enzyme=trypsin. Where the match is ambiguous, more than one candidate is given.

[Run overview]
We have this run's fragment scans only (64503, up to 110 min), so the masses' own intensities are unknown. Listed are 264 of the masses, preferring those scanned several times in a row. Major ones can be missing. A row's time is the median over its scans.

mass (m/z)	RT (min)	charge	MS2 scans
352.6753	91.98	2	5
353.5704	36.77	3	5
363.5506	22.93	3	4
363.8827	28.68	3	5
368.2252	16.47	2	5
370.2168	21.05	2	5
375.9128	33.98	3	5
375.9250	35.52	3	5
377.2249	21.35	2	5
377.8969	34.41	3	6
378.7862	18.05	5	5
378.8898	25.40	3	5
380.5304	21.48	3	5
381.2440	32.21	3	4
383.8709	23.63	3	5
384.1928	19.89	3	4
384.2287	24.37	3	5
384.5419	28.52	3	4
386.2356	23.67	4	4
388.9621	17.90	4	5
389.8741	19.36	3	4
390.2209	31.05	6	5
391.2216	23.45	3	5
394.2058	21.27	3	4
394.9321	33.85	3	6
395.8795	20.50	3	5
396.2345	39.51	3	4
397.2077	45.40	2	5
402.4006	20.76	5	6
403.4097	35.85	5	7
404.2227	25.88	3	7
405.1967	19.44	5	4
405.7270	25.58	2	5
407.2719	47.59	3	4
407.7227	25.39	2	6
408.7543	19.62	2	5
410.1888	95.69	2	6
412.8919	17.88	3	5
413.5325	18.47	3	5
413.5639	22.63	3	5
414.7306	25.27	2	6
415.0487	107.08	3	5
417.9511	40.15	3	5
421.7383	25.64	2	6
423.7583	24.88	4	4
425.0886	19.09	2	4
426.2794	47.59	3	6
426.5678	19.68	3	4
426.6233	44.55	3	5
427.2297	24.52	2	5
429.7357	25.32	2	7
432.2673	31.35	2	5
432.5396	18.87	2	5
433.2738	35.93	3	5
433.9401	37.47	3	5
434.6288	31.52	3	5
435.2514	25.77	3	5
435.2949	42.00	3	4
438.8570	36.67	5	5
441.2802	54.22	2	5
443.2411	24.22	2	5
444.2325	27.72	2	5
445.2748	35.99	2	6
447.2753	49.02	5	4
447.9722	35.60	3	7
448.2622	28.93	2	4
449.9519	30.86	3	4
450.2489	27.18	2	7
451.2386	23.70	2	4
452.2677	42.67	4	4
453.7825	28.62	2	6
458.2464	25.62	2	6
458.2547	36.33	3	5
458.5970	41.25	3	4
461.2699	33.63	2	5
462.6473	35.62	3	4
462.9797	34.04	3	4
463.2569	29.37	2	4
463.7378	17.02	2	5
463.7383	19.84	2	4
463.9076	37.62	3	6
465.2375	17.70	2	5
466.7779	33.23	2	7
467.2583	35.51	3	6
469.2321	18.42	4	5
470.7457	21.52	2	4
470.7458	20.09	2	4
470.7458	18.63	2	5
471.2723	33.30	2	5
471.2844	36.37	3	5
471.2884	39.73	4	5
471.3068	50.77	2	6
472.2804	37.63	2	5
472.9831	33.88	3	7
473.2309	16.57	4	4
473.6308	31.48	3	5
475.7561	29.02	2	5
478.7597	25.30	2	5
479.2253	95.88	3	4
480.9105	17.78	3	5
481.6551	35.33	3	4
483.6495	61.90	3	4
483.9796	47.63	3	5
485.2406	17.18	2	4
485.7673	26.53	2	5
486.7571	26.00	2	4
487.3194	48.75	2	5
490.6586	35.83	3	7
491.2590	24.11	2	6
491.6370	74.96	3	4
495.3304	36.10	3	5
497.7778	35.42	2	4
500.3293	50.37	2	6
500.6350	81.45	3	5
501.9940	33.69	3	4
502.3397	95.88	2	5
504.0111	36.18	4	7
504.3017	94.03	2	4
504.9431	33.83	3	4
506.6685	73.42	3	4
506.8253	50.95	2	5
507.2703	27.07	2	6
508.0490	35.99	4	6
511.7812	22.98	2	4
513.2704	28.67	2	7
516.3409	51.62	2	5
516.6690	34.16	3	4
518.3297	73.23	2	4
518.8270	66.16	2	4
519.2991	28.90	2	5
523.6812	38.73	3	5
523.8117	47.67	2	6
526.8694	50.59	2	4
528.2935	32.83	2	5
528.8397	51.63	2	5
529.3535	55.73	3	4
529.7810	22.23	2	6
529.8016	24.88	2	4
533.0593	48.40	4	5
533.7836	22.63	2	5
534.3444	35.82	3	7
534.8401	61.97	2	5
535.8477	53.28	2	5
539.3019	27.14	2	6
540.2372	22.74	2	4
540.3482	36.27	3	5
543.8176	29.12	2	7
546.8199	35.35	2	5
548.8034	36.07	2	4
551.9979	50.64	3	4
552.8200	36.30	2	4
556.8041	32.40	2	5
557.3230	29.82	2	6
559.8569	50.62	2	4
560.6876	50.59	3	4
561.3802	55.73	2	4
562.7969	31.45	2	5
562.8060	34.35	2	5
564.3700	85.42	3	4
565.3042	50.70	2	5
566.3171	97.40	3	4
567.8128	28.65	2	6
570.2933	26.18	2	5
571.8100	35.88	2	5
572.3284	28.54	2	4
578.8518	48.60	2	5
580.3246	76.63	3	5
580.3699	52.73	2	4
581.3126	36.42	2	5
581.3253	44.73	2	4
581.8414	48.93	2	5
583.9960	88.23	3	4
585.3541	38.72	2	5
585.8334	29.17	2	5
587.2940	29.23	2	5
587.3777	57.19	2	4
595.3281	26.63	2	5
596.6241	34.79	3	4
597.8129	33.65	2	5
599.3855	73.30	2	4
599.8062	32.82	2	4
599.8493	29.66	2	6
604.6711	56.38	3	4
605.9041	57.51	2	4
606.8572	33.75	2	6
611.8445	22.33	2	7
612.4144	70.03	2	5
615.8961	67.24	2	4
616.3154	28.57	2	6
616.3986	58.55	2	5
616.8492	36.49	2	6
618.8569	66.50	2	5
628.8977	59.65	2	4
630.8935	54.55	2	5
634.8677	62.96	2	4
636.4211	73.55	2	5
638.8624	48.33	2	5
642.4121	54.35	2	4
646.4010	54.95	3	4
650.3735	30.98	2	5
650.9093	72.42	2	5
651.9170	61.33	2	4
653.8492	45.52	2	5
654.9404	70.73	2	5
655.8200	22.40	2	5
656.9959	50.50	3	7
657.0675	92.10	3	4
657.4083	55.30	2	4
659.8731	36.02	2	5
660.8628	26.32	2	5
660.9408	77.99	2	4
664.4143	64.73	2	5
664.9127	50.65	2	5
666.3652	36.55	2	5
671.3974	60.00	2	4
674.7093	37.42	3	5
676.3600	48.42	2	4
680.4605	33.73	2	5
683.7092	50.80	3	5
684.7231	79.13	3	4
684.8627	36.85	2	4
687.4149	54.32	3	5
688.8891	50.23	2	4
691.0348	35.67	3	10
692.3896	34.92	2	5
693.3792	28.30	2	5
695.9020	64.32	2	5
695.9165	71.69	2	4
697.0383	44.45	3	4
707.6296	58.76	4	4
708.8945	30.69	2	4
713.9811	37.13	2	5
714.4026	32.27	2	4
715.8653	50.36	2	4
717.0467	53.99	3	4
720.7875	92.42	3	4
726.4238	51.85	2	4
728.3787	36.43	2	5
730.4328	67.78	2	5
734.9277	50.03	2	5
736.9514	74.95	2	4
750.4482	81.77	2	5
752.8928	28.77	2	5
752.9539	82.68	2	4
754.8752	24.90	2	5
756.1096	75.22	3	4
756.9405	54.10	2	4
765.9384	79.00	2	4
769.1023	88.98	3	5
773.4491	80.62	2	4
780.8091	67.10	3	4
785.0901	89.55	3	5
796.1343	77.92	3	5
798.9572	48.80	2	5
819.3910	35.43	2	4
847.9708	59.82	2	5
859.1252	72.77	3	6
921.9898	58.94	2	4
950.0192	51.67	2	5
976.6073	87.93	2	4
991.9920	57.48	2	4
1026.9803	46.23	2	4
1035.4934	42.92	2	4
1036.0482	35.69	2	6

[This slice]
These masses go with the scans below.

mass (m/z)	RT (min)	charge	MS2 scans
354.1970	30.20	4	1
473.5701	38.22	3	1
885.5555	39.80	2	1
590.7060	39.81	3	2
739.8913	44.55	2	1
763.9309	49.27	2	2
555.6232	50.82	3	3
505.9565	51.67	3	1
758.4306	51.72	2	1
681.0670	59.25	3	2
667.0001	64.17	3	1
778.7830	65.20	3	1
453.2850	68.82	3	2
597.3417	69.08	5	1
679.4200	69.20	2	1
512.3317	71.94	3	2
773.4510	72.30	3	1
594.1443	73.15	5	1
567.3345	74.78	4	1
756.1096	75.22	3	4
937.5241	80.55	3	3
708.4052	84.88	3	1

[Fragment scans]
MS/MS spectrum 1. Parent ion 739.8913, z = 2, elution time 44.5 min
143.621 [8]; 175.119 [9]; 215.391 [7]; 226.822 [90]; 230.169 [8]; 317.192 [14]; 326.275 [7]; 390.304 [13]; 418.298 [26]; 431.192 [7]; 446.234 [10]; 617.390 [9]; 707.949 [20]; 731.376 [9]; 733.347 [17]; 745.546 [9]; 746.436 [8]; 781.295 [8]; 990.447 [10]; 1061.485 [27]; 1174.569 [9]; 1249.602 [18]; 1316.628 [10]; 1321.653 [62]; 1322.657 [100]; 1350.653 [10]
Best hit: (+304.21)-LAQEASQ(+0.98)EAAR (confidence 95%)
Peak identities: y1 (175.119) | y3 (317.192) | a1 (390.304) | b1 (418.298) | y4 (446.234) | b3 (617.390) | parent-NH3^2 (731.376) | y7 (733.347) | b4 (746.436) | y9 (990.447) | y10 (1061.485)

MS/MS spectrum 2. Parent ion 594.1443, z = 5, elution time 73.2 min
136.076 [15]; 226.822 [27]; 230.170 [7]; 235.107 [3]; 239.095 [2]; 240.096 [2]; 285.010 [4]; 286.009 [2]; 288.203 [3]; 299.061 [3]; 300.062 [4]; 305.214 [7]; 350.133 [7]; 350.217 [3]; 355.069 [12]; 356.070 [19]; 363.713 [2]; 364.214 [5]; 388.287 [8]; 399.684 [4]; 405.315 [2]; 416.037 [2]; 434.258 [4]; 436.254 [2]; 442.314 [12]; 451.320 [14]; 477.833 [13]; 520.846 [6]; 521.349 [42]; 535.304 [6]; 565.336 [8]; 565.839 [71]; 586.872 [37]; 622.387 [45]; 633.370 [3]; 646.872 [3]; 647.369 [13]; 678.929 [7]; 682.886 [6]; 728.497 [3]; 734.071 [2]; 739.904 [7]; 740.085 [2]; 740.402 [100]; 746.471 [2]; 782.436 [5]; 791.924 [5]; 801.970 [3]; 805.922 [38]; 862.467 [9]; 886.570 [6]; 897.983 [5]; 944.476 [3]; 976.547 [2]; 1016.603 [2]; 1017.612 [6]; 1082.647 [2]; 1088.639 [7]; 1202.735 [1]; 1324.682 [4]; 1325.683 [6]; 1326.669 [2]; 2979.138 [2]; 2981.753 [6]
Best hit: (+304.21)-ETYK(+304.21)YADMLAMSAK(+304.21)K(+304.21) (confidence 99%)
Peak identities: Imm-Y (136.076) | internal YA (235.107) | cleaved tag (305.214) | internal YAD (350.133) | b1 (434.258) | y2^2 (442.314) | y1 (451.320) | y3^2 (477.833) | y4^2 (521.349) | b2 (535.304) | b4^2 (565.839) | y5^2 (586.872) | y6^2 (622.387) | b5^2 (647.369) | y7^2 (678.929) | b6^2 (682.886) | b7^2 (740.402) | internal K(+304.21)YAD (782.436) | y9^2 (801.970) | b8^2 (805.922) | b9^2 (862.467) | b10^2 (897.983)

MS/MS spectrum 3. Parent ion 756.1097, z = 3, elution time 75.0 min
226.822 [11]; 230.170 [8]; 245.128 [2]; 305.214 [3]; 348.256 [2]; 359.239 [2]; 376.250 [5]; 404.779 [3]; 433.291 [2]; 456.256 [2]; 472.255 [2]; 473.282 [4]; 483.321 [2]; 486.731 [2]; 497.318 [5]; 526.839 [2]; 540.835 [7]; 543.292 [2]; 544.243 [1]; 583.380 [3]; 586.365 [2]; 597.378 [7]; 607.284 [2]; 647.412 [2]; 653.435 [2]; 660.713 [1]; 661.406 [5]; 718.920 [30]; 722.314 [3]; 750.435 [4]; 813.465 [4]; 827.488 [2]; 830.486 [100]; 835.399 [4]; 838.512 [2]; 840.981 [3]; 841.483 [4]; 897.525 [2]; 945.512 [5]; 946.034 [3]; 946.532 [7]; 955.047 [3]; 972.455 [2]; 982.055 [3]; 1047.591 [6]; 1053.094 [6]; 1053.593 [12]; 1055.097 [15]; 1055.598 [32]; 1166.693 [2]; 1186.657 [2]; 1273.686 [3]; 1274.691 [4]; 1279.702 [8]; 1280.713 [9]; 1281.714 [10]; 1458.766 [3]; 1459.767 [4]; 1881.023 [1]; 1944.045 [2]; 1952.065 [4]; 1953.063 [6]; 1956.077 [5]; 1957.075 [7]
Best hit: (+304.21)-AK(+304.21)GQSLQDPFLNALR (confidence 99%)
Peak identities: internal PF (245.128) | cleaved tag (305.214) | a1 (348.256) | y3 (359.239) | b1 (376.250) | b2^2 (404.779) | b3^2 (433.291) | y4-NH3 (456.256) | internal PFLN (472.255) | y4 (473.282) | b4^2 (497.318) | b5^2 (540.835) | internal PFLNA (543.292) | y5 (586.365) | b6^2 (597.378) | b7^2 (661.406) | b8^2 (718.920) | parent-NH3^3 (750.435) | y7-NH3 (813.465) | y7 (830.486) | b10^2 (840.981) | b10^2+i (841.483) | b11^2 (897.525) | y8 (945.512) | y14^2 (946.034) | y10 (1186.657) | y11 (1273.686) | y11+i (1274.691) | y13 (1458.766) | y13+i (1459.767)

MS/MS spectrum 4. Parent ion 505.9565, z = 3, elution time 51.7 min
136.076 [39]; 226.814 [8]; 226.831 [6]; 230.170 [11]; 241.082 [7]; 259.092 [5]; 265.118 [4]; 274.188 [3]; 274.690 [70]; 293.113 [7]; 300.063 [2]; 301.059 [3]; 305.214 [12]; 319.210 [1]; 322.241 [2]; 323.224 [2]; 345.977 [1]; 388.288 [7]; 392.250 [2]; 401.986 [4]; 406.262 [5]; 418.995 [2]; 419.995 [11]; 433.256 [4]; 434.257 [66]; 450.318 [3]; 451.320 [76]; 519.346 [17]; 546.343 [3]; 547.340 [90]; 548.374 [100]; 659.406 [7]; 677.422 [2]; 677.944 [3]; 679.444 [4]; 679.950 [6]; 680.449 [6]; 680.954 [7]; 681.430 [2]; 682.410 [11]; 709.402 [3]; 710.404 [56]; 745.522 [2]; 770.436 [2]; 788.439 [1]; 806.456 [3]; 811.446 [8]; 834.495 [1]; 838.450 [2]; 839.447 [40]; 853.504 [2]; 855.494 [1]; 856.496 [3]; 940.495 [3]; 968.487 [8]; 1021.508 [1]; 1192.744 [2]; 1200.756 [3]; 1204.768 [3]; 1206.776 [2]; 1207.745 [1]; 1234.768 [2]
Best hit: (+304.21)-EIYEEPK(+304.21) (confidence 99%)
Peak identities: Imm-Y (136.076) | internal EE-H2O (241.082) | internal EE (259.092) | internal YE-CO (265.118) | y2^2 (274.690) | internal YE (293.113) | cleaved tag (305.214) | a1 (406.262) | b1 (434.257) | y1 (451.320) | a2 (519.346) | b2 (547.340) | y2 (548.374) | y3-H2O (659.406) | a3 (682.410) | b3 (710.404) | y4 (806.456) | a4 (811.446) | b4 (839.447) | a5 (940.495) | b5 (968.487)

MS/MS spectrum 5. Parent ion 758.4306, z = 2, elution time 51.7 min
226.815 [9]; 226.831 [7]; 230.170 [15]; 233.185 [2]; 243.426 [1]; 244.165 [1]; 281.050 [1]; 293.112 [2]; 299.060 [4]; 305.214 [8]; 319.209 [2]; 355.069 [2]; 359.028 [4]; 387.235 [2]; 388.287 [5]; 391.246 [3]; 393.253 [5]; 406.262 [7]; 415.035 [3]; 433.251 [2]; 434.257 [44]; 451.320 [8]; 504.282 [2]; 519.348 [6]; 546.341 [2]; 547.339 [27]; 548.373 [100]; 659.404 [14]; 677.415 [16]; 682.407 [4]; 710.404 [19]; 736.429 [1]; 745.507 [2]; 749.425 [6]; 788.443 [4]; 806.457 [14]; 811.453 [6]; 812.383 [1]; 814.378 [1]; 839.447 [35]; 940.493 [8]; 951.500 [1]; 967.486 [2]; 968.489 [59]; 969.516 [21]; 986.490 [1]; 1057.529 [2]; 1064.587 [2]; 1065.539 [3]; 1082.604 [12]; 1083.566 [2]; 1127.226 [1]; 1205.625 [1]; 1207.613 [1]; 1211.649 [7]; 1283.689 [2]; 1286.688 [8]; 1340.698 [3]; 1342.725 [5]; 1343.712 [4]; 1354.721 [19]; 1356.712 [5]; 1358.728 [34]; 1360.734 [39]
The same neutral mass as scan 4, at another charge and at about the same time. Recurring here: that scan's b1, b2, b3, b4, b5, y1, y2 and y4.
Best hit: (+304.21)-EIYEEPK(+304.21) (confidence 99%)
Peak identities: internal YE (293.112) | cleaved tag (305.214) | a1 (406.262) | b1 (434.257) | y1 (451.320) | a2 (519.348) | b2 (547.339) | y2 (548.373) | y3-H2O (659.404) | y3 (677.415) | a3 (682.407) | b3 (710.404) | parent-H2O^2 (749.425) | y4-H2O (788.443) | y4 (806.457) | a4 (811.453) | b4 (839.447) | a5 (940.493) | b5 (968.489) | y5 (969.516) | y6-H2O (1064.587) | b6 (1065.539) | y6 (1082.604)

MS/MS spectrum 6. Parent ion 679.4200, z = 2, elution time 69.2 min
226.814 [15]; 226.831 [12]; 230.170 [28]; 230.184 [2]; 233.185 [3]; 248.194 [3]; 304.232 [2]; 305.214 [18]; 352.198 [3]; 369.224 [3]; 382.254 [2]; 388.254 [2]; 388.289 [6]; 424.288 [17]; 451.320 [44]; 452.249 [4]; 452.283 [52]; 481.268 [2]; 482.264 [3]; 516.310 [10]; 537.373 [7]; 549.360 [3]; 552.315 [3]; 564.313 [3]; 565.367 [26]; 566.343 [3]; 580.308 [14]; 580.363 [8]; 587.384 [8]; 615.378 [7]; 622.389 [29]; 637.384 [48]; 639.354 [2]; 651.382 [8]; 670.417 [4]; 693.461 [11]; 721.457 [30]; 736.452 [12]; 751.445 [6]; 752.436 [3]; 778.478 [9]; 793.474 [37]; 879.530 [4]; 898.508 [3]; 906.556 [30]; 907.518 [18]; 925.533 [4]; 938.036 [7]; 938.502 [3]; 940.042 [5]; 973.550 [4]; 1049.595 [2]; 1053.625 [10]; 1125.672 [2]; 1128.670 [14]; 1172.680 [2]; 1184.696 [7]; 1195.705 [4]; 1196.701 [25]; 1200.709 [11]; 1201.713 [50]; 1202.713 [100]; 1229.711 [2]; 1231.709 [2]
Best hit: (+304.21)-FLGVGEK(+304.21) (confidence 99%)
Peak identities: cleaved tag (305.214) | a1 (424.288) | y1 (451.320) | b1 (452.283) | a2 (537.373) | b2 (565.367) | y2 (580.363) | b3 (622.389) | y3 (637.384) | parent-H2O^2 (670.417) | a4 (693.461) | b4 (721.457) | y4 (736.452) | b5 (778.478) | y5 (793.474) | a6 (879.530) | y6 (906.556) | b6 (907.518)

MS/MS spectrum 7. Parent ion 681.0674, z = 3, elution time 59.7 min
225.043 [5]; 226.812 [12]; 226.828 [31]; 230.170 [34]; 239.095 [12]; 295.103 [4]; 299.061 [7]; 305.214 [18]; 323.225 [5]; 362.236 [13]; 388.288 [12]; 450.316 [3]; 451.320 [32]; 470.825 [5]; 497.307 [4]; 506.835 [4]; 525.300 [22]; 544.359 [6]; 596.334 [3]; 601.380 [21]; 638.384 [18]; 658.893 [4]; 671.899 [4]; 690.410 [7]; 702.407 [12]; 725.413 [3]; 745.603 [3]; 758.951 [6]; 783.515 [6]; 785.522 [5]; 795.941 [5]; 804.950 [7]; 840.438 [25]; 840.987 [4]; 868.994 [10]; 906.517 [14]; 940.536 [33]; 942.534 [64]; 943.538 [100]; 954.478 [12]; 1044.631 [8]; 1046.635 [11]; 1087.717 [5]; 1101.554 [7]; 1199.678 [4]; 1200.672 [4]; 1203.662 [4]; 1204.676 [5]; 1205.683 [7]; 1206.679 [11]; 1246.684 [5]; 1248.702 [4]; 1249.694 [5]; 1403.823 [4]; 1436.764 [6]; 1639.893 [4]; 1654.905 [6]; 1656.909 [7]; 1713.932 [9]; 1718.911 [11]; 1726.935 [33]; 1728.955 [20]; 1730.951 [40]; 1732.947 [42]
Best hit: (+304.21)-GYISDNFGK(+304.21)K(+304.21) (confidence 99%)
Peak identities: cleaved tag (305.214) | b1 (362.236) | y1 (451.320) | y3^2 (470.825) | a2 (497.307) | b2 (525.300) | y4^2 (544.359) | y5^2 (601.380) | b3 (638.384) | y6^2 (658.893) | y7^2 (702.407) | b4 (725.413) | y8^2 (758.951) | b9^2 (795.941) | b5 (840.438) | b6 (954.478) | y4 (1087.717) | b7 (1101.554) | y7 (1403.823)

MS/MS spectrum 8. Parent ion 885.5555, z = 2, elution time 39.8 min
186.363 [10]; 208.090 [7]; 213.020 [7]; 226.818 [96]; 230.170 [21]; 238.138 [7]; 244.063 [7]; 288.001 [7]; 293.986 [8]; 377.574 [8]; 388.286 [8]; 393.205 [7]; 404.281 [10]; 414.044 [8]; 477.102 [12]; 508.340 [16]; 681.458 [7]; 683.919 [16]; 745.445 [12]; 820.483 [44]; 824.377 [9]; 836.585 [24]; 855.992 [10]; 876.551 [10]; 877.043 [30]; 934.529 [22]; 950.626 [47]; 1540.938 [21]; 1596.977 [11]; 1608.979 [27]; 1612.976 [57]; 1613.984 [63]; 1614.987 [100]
Best hit: (+304.21)-VK(+304.21)NPNTGK(+304.21) (confidence 95%)
Peak identities: b1 (404.281) | y2 (508.340) | y7^2 (683.919) | y5 (820.483) | b2 (836.585) | parent-H2O^2 (876.551) | parent-NH3^2 (877.043) | y6 (934.529) | b3 (950.626)

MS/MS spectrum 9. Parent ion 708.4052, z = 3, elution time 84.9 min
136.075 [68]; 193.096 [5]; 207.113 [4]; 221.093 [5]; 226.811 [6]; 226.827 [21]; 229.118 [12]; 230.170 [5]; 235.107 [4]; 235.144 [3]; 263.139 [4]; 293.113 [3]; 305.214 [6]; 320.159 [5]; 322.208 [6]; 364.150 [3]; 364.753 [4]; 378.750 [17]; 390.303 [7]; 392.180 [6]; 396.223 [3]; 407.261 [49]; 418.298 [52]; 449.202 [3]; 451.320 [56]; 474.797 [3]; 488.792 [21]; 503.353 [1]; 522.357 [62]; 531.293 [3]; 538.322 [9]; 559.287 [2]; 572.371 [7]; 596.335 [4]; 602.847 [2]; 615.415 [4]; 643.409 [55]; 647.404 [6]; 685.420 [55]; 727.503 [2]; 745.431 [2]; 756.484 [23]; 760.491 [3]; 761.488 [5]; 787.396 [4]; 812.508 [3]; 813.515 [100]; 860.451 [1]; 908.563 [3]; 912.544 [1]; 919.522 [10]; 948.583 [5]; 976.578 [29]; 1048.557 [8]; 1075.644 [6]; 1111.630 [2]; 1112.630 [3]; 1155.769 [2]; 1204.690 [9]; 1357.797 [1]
Best hit: (+304.21)-LPGAIGYVEYAYAK(+304.21) (confidence 99%)
Peak identities: Imm-Y (136.075) | internal GY-CO (193.096) | internal YA-CO (207.113) | internal GY (221.093) | internal VE (229.118) | internal YA (235.107) | internal YV-CO (235.144) | internal YV (263.139) | internal EY (293.113) | cleaved tag (305.214) | internal GYV (320.159) | internal EYA (364.150) | a1 (390.303) | internal YVE (392.180) | internal PGAIG (396.223) | b1 (418.298) | internal GYVE (449.202) | y1 (451.320) | y2 (522.357) | internal PGAIGY (559.287) | b3 (572.371) | a4 (615.415) | b4 (643.409) | y3 (685.420) | b6 (813.515) | y5 (919.522) | a7 (948.583) | b7 (976.578) | y6 (1048.557) | b8 (1075.644) | b9 (1204.690)

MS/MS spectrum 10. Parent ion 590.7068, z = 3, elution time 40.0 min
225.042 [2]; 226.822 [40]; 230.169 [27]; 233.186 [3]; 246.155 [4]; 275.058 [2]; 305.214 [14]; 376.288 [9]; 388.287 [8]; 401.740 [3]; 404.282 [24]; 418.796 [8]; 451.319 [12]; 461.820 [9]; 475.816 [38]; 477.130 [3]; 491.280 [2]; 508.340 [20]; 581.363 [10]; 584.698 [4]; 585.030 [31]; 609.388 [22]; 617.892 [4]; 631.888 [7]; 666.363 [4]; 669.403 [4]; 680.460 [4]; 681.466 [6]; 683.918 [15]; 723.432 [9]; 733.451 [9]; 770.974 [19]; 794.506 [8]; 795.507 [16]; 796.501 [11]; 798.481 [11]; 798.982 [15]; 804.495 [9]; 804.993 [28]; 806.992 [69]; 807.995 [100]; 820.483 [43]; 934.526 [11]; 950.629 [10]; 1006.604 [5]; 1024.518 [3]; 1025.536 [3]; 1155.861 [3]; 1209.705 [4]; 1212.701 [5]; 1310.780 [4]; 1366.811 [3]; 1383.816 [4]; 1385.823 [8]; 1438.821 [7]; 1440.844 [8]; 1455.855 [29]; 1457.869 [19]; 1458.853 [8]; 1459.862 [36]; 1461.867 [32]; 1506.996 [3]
The same neutral mass as scan 8, in a different charge state and at about the same time. Recurring here: that scan's b1, b3, y2, y5, y6 and y7^2.
Best hit: (+304.21)-VK(+304.21)NPNTGK(+304.21) (confidence 99%)
Peak identities: cleaved tag (305.214) | a1 (376.288) | y5-H2O^2 (401.740) | b1 (404.282) | b2^2 (418.796) | y1 (451.319) | b3^2 (475.816) | y2 (508.340) | b5^2 (581.363) | parent-H2O^3 (584.698) | parent-NH3^3 (585.030) | y3 (609.388) | b6^2 (631.888) | y7^2 (683.918) | y4 (723.432) | y5 (820.483) | y6 (934.526) | b3 (950.629)

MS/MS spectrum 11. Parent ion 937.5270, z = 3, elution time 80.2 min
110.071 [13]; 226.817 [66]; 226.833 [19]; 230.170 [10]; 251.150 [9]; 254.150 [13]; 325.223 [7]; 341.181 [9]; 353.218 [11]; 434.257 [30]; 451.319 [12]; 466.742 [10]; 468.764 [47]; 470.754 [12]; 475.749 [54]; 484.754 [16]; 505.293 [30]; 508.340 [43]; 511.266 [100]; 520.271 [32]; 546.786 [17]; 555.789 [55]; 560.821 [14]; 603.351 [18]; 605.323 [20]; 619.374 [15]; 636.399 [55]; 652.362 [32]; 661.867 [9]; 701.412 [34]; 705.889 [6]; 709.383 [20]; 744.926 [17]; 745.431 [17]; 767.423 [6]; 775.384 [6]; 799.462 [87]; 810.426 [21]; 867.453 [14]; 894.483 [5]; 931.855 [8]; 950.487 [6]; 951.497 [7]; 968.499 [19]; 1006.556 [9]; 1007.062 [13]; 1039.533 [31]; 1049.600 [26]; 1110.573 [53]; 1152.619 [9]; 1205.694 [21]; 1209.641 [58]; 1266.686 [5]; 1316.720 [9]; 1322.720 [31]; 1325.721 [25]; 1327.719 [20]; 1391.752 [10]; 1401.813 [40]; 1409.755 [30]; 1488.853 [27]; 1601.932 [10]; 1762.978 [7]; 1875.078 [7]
Best hit: (+304.21)-EAFGTGTAAVISPVGVLHYQGK(+304.21) (confidence 99%)
Peak identities: Imm-H (110.071) | internal LH (251.150) | internal PVG (254.150) | internal SPVG (341.181) | internal PVGV (353.218) | b1 (434.257) | y1 (451.319) | y5^2 (468.764) | b2 (505.293) | y2 (508.340) | y8^2 (603.351) | y3-NH3 (619.374) | y3 (636.399) | b3 (652.362) | y10^2 (701.412) | b4 (709.383) | y11^2 (744.926) | y11^2+i (745.431) | y4 (799.462) | b5 (810.426) | b6 (867.453) | parent-NH3^3 (931.855) | b7-H2O (950.487) | b7-H2O+i (951.497) | b7 (968.499) | b18^2 (1006.556) | b18^2+i (1007.062) | b8 (1039.533) | y6 (1049.600) | b9 (1110.573) | y8 (1205.694) | b10 (1209.641) | b11 (1322.720) | b12-H2O (1391.752) | y10 (1401.813) | b12 (1409.755) | y11 (1488.853) | y12 (1601.932)

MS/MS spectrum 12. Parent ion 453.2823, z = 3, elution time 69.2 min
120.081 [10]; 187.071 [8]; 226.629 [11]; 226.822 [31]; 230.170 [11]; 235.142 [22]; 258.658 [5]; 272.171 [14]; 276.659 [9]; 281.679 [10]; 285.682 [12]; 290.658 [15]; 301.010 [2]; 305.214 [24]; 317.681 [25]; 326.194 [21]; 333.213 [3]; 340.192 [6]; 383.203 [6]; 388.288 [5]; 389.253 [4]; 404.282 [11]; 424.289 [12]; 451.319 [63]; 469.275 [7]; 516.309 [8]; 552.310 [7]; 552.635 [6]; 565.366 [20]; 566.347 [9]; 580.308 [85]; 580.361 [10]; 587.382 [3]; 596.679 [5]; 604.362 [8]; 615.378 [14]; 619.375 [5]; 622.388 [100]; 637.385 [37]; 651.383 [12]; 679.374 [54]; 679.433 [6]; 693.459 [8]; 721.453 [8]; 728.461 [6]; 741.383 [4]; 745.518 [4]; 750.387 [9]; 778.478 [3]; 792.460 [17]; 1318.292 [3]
Same neutral mass as scan 6, at another charge and at about the same time. The peaks in common include that scan's b2, b3, b4, b5, y1, y2 and y3.
Best hit: (+304.21)-FLGVGEK(+304.21) (confidence 95%)
Peak identities: Imm-F (120.081) | y2-H2O^2 (281.679) | cleaved tag (305.214) | a1 (424.289) | y1 (451.319) | b2 (565.366) | y2 (580.361) | y3-H2O (619.375) | b3 (622.388) | y3 (637.385) | a4 (693.459) | b4 (721.453) | b5 (778.478)

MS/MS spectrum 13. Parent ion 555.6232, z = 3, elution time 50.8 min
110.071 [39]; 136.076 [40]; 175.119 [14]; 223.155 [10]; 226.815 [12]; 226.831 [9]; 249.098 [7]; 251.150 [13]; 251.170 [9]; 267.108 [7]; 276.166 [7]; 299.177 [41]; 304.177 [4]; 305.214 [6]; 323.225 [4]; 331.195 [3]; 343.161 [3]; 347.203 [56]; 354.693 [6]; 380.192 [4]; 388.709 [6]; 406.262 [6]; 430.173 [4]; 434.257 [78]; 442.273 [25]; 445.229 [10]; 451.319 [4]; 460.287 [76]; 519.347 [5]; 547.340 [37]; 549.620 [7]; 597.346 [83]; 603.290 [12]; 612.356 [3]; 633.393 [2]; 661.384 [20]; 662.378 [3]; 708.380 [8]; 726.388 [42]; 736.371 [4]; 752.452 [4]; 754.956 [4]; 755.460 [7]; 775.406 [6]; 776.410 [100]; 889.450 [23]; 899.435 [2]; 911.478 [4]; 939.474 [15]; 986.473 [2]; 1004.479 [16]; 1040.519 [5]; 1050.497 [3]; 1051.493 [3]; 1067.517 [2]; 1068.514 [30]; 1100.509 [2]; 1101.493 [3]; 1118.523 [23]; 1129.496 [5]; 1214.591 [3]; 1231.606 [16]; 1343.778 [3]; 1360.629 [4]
Best hit: (+304.21)-EINDYEHLATR (confidence 99%)
Peak identities: Imm-H (110.071) | Imm-Y (136.076) | y1 (175.119) | internal HL-CO (223.155) | internal EH-H2O (249.098) | internal HL (251.150) | internal EH (267.108) | y2 (276.166) | y5^2 (299.177) | cleaved tag (305.214) | internal IND (343.161) | y3 (347.203) | y6-H2O^2 (354.693) | internal EHL (380.192) | a1 (406.262) | internal YEH (430.173) | b1 (434.257) | y4-H2O (442.273) | y7^2 (445.229) | y4 (460.287) | a2 (519.347) | b2 (547.340) | parent-H2O^3 (549.620) | y5 (597.346) | b7^2 (603.290) | a3 (633.393) | b3 (661.384) | y6-H2O (708.380) | y6 (726.388) | b4 (776.410) | y7 (889.450) | a5 (911.478) | b5 (939.474) | y8-H2O (986.473) | y8 (1004.479) | a6 (1040.519) | b6-H2O (1050.497) | b6-NH3 (1051.493) | b6 (1068.514) | y9-H2O (1100.509) | y9-NH3 (1101.493) | y9 (1118.523) | y10 (1231.606)

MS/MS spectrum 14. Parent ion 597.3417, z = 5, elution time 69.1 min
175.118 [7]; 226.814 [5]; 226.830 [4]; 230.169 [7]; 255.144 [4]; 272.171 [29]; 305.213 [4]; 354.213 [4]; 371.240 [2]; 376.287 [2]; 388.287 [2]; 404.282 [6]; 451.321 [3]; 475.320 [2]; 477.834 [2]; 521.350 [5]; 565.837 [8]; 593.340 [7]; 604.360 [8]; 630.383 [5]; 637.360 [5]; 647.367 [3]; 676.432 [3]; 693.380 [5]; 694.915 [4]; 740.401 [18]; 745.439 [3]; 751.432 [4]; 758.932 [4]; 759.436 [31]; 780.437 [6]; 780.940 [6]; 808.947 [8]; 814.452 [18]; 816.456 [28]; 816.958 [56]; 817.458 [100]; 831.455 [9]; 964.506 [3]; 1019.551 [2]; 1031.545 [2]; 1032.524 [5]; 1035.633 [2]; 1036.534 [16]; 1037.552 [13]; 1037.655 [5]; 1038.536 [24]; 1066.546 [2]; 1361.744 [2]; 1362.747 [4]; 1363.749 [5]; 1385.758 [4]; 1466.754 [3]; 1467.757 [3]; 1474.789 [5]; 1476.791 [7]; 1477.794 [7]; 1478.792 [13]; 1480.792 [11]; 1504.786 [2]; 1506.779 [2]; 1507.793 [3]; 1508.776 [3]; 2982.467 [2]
Compared with scan 2, the neutral mass is about 15.99 Da heavier. Shared peaks include scan 2's b4^2, b5^2, b7^2, y1, y3^2 and y4^2. Moved by the same mass, divided by the ion's charge: scan 2's y6^2 to 630.383.
Best hit: (+304.21)-ETYK(+304.21)YADMLAM(+15.99)SAK(+304.21)K(+304.21) (confidence 85%)
Peak identities: cleaved tag (305.213) | y1 (451.321) | y3^2 (477.834) | y4^2 (521.350) | b4^2 (565.837) | y6^2 (630.383) | b5^2 (647.367) | b7^2 (740.401)

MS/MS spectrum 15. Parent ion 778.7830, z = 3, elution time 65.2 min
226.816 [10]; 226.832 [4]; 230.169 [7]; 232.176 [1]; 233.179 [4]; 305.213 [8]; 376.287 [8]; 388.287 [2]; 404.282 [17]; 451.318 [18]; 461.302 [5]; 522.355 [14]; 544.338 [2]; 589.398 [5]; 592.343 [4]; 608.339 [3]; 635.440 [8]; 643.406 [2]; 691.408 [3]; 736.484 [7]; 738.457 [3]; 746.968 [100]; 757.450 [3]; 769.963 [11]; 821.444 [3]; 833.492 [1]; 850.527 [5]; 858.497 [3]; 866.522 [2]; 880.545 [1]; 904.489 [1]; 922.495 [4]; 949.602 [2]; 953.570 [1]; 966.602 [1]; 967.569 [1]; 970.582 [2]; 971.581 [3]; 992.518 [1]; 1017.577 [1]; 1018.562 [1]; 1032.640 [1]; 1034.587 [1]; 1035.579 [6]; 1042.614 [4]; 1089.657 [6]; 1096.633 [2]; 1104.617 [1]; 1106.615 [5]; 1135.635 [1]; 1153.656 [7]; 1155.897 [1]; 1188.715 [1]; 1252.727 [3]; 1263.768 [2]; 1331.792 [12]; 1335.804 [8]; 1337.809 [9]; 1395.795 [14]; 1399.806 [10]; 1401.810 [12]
Best hit: (+304.21)-LM(+15.99)GAEVIPVHSGSATLK(+304.21) (confidence 90%)
Peak identities: cleaved tag (305.213) | y1 (451.318) | y4 (736.484) | parent-CH4SO^3 (757.450) | y6 (880.545) | y7 (967.569) | b7-CH4SO (970.582) | b7 (1034.587) | y8 (1104.617)
Further peaks fit a co-eluting peptide: (+304.21)-VGM(+15.99)VNTLAK(+304.21) [z=2] - b2 (461.302) | y2 (522.355) | b3 (608.339) | y3 (635.440) | b5 (821.444) | y5 (850.527) | b6 (922.495) | y6 (949.602) | b7 (1035.579) | y7 (1096.633) | b8 (1106.615) | y8 (1153.656)

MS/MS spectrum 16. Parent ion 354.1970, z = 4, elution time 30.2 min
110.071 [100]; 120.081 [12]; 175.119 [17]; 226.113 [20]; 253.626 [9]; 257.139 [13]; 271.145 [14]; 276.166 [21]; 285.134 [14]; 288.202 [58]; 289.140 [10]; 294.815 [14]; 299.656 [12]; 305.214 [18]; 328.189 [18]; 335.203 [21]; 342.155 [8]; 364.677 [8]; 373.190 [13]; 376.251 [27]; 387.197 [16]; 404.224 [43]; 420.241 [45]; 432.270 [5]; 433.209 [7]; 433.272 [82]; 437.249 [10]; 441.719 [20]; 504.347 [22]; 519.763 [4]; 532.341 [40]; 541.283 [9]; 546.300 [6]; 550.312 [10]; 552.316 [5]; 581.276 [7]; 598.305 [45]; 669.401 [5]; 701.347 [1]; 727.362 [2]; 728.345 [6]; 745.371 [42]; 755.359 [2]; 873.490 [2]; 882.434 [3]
Best hit: (+304.21)-AGVHFGHQTR (confidence 99%)
Peak identities: Imm-H (110.071) | Imm-F (120.081) | y1 (175.119) | internal HF-CO (257.139) | y4^2 (271.145) | y2 (276.166) | internal HF (285.134) | y7^3 (294.815) | y5^2 (299.656) | cleaved tag (305.214) | b4^2 (335.203) | internal HFG (342.155) | y6-NH3^2 (364.677) | y6^2 (373.190) | b1 (376.251) | y3-NH3 (387.197) | y3 (404.224) | y7-NH3^2 (433.209) | b2 (433.272) | b6^2 (437.249) | y7^2 (441.719) | a3 (504.347) | y9^2 (519.763) | b3 (532.341) | y4 (541.283) | y5-NH3 (581.276) | y5 (598.305) | b4 (669.401) | y6-H2O (727.362) | y6-NH3 (728.345) | y6 (745.371) | b6 (873.490) | y7 (882.434)

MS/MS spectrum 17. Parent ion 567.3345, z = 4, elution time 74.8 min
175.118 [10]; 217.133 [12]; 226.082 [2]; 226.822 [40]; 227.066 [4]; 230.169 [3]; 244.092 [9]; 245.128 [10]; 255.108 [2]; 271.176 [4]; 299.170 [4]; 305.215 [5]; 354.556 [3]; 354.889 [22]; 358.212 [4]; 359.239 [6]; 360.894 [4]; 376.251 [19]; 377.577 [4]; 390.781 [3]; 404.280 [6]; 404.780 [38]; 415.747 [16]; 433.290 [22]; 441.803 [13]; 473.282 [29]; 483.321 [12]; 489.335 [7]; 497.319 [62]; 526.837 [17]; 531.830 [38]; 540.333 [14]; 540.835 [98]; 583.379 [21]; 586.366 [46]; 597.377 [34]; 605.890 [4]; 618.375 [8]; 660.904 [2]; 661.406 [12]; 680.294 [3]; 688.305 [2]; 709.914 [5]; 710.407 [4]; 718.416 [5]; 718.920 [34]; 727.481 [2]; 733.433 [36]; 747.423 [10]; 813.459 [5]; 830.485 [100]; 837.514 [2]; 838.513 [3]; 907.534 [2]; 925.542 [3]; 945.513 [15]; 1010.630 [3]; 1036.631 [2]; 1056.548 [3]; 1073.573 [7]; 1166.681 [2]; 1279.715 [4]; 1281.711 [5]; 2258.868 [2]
The same neutral mass as scan 3, at another charge and at about the same time. Recurring here: scan 3's b6^2, b7^2, b8^2, y3, y4, y5, y7 and y8.
Best hit: (+304.21)-AK(+304.21)GQSLQDPFLNALR (confidence 99%)
Peak identities: y1 (175.118) | internal PF-CO (217.133) | internal QD (244.092) | internal PF (245.128) | y2-NH3 (271.176) | internal LNA (299.170) | cleaved tag (305.215) | internal PFL (358.212) | y3 (359.239) | b1 (376.251) | b2^2 (404.780) | y7^2 (415.747) | b3^2 (433.290) | y4 (473.282) | b4^2 (497.319) | b5-H2O^2 (531.830) | b5^2 (540.835) | y5 (586.366) | b6^2 (597.377) | b7^2 (661.406) | b8-H2O^2 (709.914) | b8-NH3^2 (710.407) | b8^2 (718.920) | y6 (733.433) | y7-NH3 (813.459) | y7 (830.485) | y8 (945.513) | y9-NH3 (1056.548) | y9 (1073.573)

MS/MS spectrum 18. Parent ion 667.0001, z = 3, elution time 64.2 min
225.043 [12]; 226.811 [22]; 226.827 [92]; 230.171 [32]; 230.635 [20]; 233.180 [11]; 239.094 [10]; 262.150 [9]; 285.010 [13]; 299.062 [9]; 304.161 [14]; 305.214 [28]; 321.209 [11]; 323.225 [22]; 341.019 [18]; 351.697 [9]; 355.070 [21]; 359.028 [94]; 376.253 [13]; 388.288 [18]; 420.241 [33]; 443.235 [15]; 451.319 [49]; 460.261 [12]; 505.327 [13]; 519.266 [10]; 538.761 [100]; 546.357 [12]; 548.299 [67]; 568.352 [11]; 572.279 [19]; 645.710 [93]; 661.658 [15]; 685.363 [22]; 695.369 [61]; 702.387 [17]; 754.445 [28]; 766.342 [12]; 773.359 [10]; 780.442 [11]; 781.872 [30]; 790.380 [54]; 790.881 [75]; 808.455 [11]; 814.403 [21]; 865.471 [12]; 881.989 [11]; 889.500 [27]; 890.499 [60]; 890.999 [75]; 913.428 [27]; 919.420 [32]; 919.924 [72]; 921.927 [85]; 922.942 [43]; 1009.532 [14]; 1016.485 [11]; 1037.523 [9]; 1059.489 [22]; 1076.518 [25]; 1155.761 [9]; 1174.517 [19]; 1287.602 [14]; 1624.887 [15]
Best hit: (+304.21)-DQFLDNMELERER (confidence 99%)
Peak identities: y3^2 (230.635) | y2 (304.161) | cleaved tag (305.214) | y5^2 (351.697) | b1 (420.241) | y3-NH3 (443.235) | y3 (460.261) | y8^2 (538.761) | b2 (548.299) | y4-NH3 (572.279) | y5-NH3 (685.363) | b3 (695.369) | y5 (702.387) | y12-NH3^2 (781.872) | y12^2 (790.380) | y12^2+i (790.881) | b4 (808.455) | y6-NH3 (814.403) | a6 (1009.532) | b6 (1037.523) | y8-NH3 (1059.489) | y8 (1076.518) | y9-NH3 (1174.517) | y10-NH3 (1287.602)

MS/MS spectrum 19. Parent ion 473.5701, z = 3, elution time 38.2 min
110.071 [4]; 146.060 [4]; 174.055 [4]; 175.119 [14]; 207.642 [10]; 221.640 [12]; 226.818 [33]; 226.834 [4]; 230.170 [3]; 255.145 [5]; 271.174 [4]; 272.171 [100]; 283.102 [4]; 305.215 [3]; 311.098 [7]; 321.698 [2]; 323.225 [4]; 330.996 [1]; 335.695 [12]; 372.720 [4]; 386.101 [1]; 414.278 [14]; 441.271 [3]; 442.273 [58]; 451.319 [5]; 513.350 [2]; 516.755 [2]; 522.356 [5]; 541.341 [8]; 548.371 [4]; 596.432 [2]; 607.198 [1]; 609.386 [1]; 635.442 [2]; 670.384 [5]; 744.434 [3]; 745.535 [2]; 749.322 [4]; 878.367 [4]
Best hit: (+304.21)-HVEGW(+3.99)DDPR (confidence 85%)
Peak identities: Imm-H (110.071) | y1 (175.119) | b1^2 (221.640) | y2-NH3 (255.145) | b2^2 (271.174) | y2 (272.171) | cleaved tag (305.215) | b3^2 (335.695) | a1 (414.278) | b1 (442.273) | a2 (513.350) | b6^2 (516.755) | b2 (541.341) | b3 (670.384) | y6 (749.322) | y7 (878.367)

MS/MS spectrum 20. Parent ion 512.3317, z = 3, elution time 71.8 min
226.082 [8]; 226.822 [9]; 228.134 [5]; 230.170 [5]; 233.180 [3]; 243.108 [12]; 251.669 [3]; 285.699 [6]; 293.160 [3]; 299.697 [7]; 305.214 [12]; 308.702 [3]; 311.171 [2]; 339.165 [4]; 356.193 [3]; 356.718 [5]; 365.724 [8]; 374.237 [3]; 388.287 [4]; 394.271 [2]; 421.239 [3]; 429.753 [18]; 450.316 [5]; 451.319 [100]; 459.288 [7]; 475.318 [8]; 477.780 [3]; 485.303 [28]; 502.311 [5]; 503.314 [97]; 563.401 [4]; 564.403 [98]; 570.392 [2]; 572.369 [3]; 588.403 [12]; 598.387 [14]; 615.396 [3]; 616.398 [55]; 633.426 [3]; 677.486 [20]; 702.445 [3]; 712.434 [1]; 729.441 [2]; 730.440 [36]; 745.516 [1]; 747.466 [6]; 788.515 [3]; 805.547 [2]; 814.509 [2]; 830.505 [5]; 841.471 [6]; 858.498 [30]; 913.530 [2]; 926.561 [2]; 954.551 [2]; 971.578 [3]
Best hit: (+304.21)-PTINQLIK(+304.21) (confidence 99%)
Peak identities: internal IN (228.134) | internal NQ (243.108) | cleaved tag (305.214) | internal INQ (356.193) | y1 (451.319) | a2 (475.318) | b2-H2O (485.303) | b2 (503.314) | y2 (564.403) | a3 (588.403) | b3-H2O (598.387) | b3 (616.398) | y3 (677.486) | a4 (702.445) | b4-H2O (712.434) | b4 (730.440) | y4-NH3 (788.515) | y4 (805.547) | a5 (830.505) | b5-NH3 (841.471) | b5 (858.498) | b6-NH3 (954.551) | b6 (971.578)

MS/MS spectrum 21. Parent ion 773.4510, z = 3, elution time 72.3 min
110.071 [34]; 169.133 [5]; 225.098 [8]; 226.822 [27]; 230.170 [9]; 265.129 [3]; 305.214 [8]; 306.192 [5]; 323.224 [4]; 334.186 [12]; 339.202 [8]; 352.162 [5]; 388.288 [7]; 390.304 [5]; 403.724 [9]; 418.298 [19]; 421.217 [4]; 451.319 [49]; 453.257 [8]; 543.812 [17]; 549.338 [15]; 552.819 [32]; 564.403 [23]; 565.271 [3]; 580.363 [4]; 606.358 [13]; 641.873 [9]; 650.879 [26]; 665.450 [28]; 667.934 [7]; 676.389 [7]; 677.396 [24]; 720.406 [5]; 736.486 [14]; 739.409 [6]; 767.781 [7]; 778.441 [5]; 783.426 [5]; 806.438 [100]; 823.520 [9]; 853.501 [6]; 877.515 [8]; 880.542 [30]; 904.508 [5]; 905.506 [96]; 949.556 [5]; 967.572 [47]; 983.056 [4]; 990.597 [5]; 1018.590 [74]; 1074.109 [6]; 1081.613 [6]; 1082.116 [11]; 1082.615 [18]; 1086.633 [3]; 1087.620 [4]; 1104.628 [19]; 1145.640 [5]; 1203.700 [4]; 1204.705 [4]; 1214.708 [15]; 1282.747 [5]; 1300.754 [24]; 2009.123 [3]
Compared with scan 15, this peptide measures about 16.00 Da lighter. The peaks in common include scan 15's y1, y4, y6, y7 and y8. Moved by the same mass: that scan's b7 to 1018.590.
Best hit: (+304.21)-LMGAEVIPVHSGSATLK(+304.21) (confidence 99%)
Peak identities: Imm-H (110.071) | internal HS (225.098) | cleaved tag (305.214) | internal PVH (334.186) | a1 (390.304) | b1 (418.298) | internal PVHS (421.217) | y1 (451.319) | y8-H2O^2 (543.812) | b2 (549.338) | y8^2 (552.819) | y2 (564.403) | internal PVHSGS (565.271) | b3 (606.358) | y10-H2O^2 (641.873) | y10^2 (650.879) | y3 (665.450) | b10^2 (676.389) | b4 (677.396) | y4 (736.486) | b12-H2O^2 (739.409) | parent-NH3^3 (767.781) | a5 (778.441) | b5 (806.438) | y5 (823.520) | a6 (877.515) | y6 (880.542) | b6 (905.506) | y7-H2O (949.556) | y7 (967.572) | a7 (990.597) | b7 (1018.590) | y8 (1104.628) | y9 (1203.700) | y9+i (1204.705) | b9 (1214.708) | y10-H2O (1282.747) | y10 (1300.754)

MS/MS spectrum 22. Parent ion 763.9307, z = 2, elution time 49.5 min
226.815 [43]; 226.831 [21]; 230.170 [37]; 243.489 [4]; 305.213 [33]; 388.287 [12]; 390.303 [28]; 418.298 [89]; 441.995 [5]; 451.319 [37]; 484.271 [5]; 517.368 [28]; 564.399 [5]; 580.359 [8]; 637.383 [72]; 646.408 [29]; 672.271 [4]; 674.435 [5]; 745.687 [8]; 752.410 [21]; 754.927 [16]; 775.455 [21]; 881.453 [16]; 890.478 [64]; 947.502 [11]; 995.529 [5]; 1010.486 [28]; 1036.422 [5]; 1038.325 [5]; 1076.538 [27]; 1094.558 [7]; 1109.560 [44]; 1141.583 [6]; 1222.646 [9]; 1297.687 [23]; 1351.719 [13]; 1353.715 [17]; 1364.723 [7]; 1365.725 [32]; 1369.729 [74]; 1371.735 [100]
Best hit: (+304.21)-IVEEN(+0.98)GEK(+304.21) (confidence 99%)
Peak identities: cleaved tag (305.213) | a1 (390.303) | b1 (418.298) | y1 (451.319) | b2 (517.368) | y2 (580.359) | y3 (637.383) | b3 (646.408) | y4 (752.410) | parent-H2O^2 (754.927) | b4 (775.455) | y5 (881.453) | b5 (890.478) | b6 (947.502) | y6 (1010.486) | b7 (1076.538) | y7 (1109.560)

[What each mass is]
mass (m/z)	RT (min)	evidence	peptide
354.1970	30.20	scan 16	(+304.21)-AGVHFGHQTR
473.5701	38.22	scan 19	(+304.21)-HVEGW(+3.99)DDPR
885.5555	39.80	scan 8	(+304.21)-VK(+304.21)NPNTGK(+304.21)
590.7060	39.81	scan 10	(+304.21)-VK(+304.21)NPNTGK(+304.21)
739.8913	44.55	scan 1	(+304.21)-LAQEASQ(+0.98)EAAR
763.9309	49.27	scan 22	(+304.21)-IVEEN(+0.98)GEK(+304.21)
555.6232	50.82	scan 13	(+304.21)-EINDYEHLATR
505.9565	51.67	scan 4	(+304.21)-EIYEEPK(+304.21)
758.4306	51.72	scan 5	(+304.21)-EIYEEPK(+304.21)
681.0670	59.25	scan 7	(+304.21)-GYISDNFGK(+304.21)K(+304.21)
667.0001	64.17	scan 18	(+304.21)-DQFLDNMELERER
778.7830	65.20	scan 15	(+304.21)-LM(+15.99)GAEVIPVHSGSATLK(+304.21)
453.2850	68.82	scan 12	(+304.21)-FLGVGEK(+304.21)
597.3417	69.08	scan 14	(+304.21)-ETYK(+304.21)YADMLAM(+15.99)SAK(+304.21)K(+304.21)
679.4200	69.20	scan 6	(+304.21)-FLGVGEK(+304.21)
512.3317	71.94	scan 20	(+304.21)-PTINQLIK(+304.21)
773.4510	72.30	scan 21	(+304.21)-LMGAEVIPVHSGSATLK(+304.21)
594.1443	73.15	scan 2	(+304.21)-ETYK(+304.21)YADMLAMSAK(+304.21)K(+304.21)
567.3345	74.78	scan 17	(+304.21)-AK(+304.21)GQSLQDPFLNALR
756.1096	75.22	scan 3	(+304.21)-AK(+304.21)GQSLQDPFLNALR
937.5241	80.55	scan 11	(+304.21)-EAFGTGTAAVISPVGVLHYQGK(+304.21)
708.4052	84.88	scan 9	(+304.21)-LPGAIGYVEYAYAK(+304.21)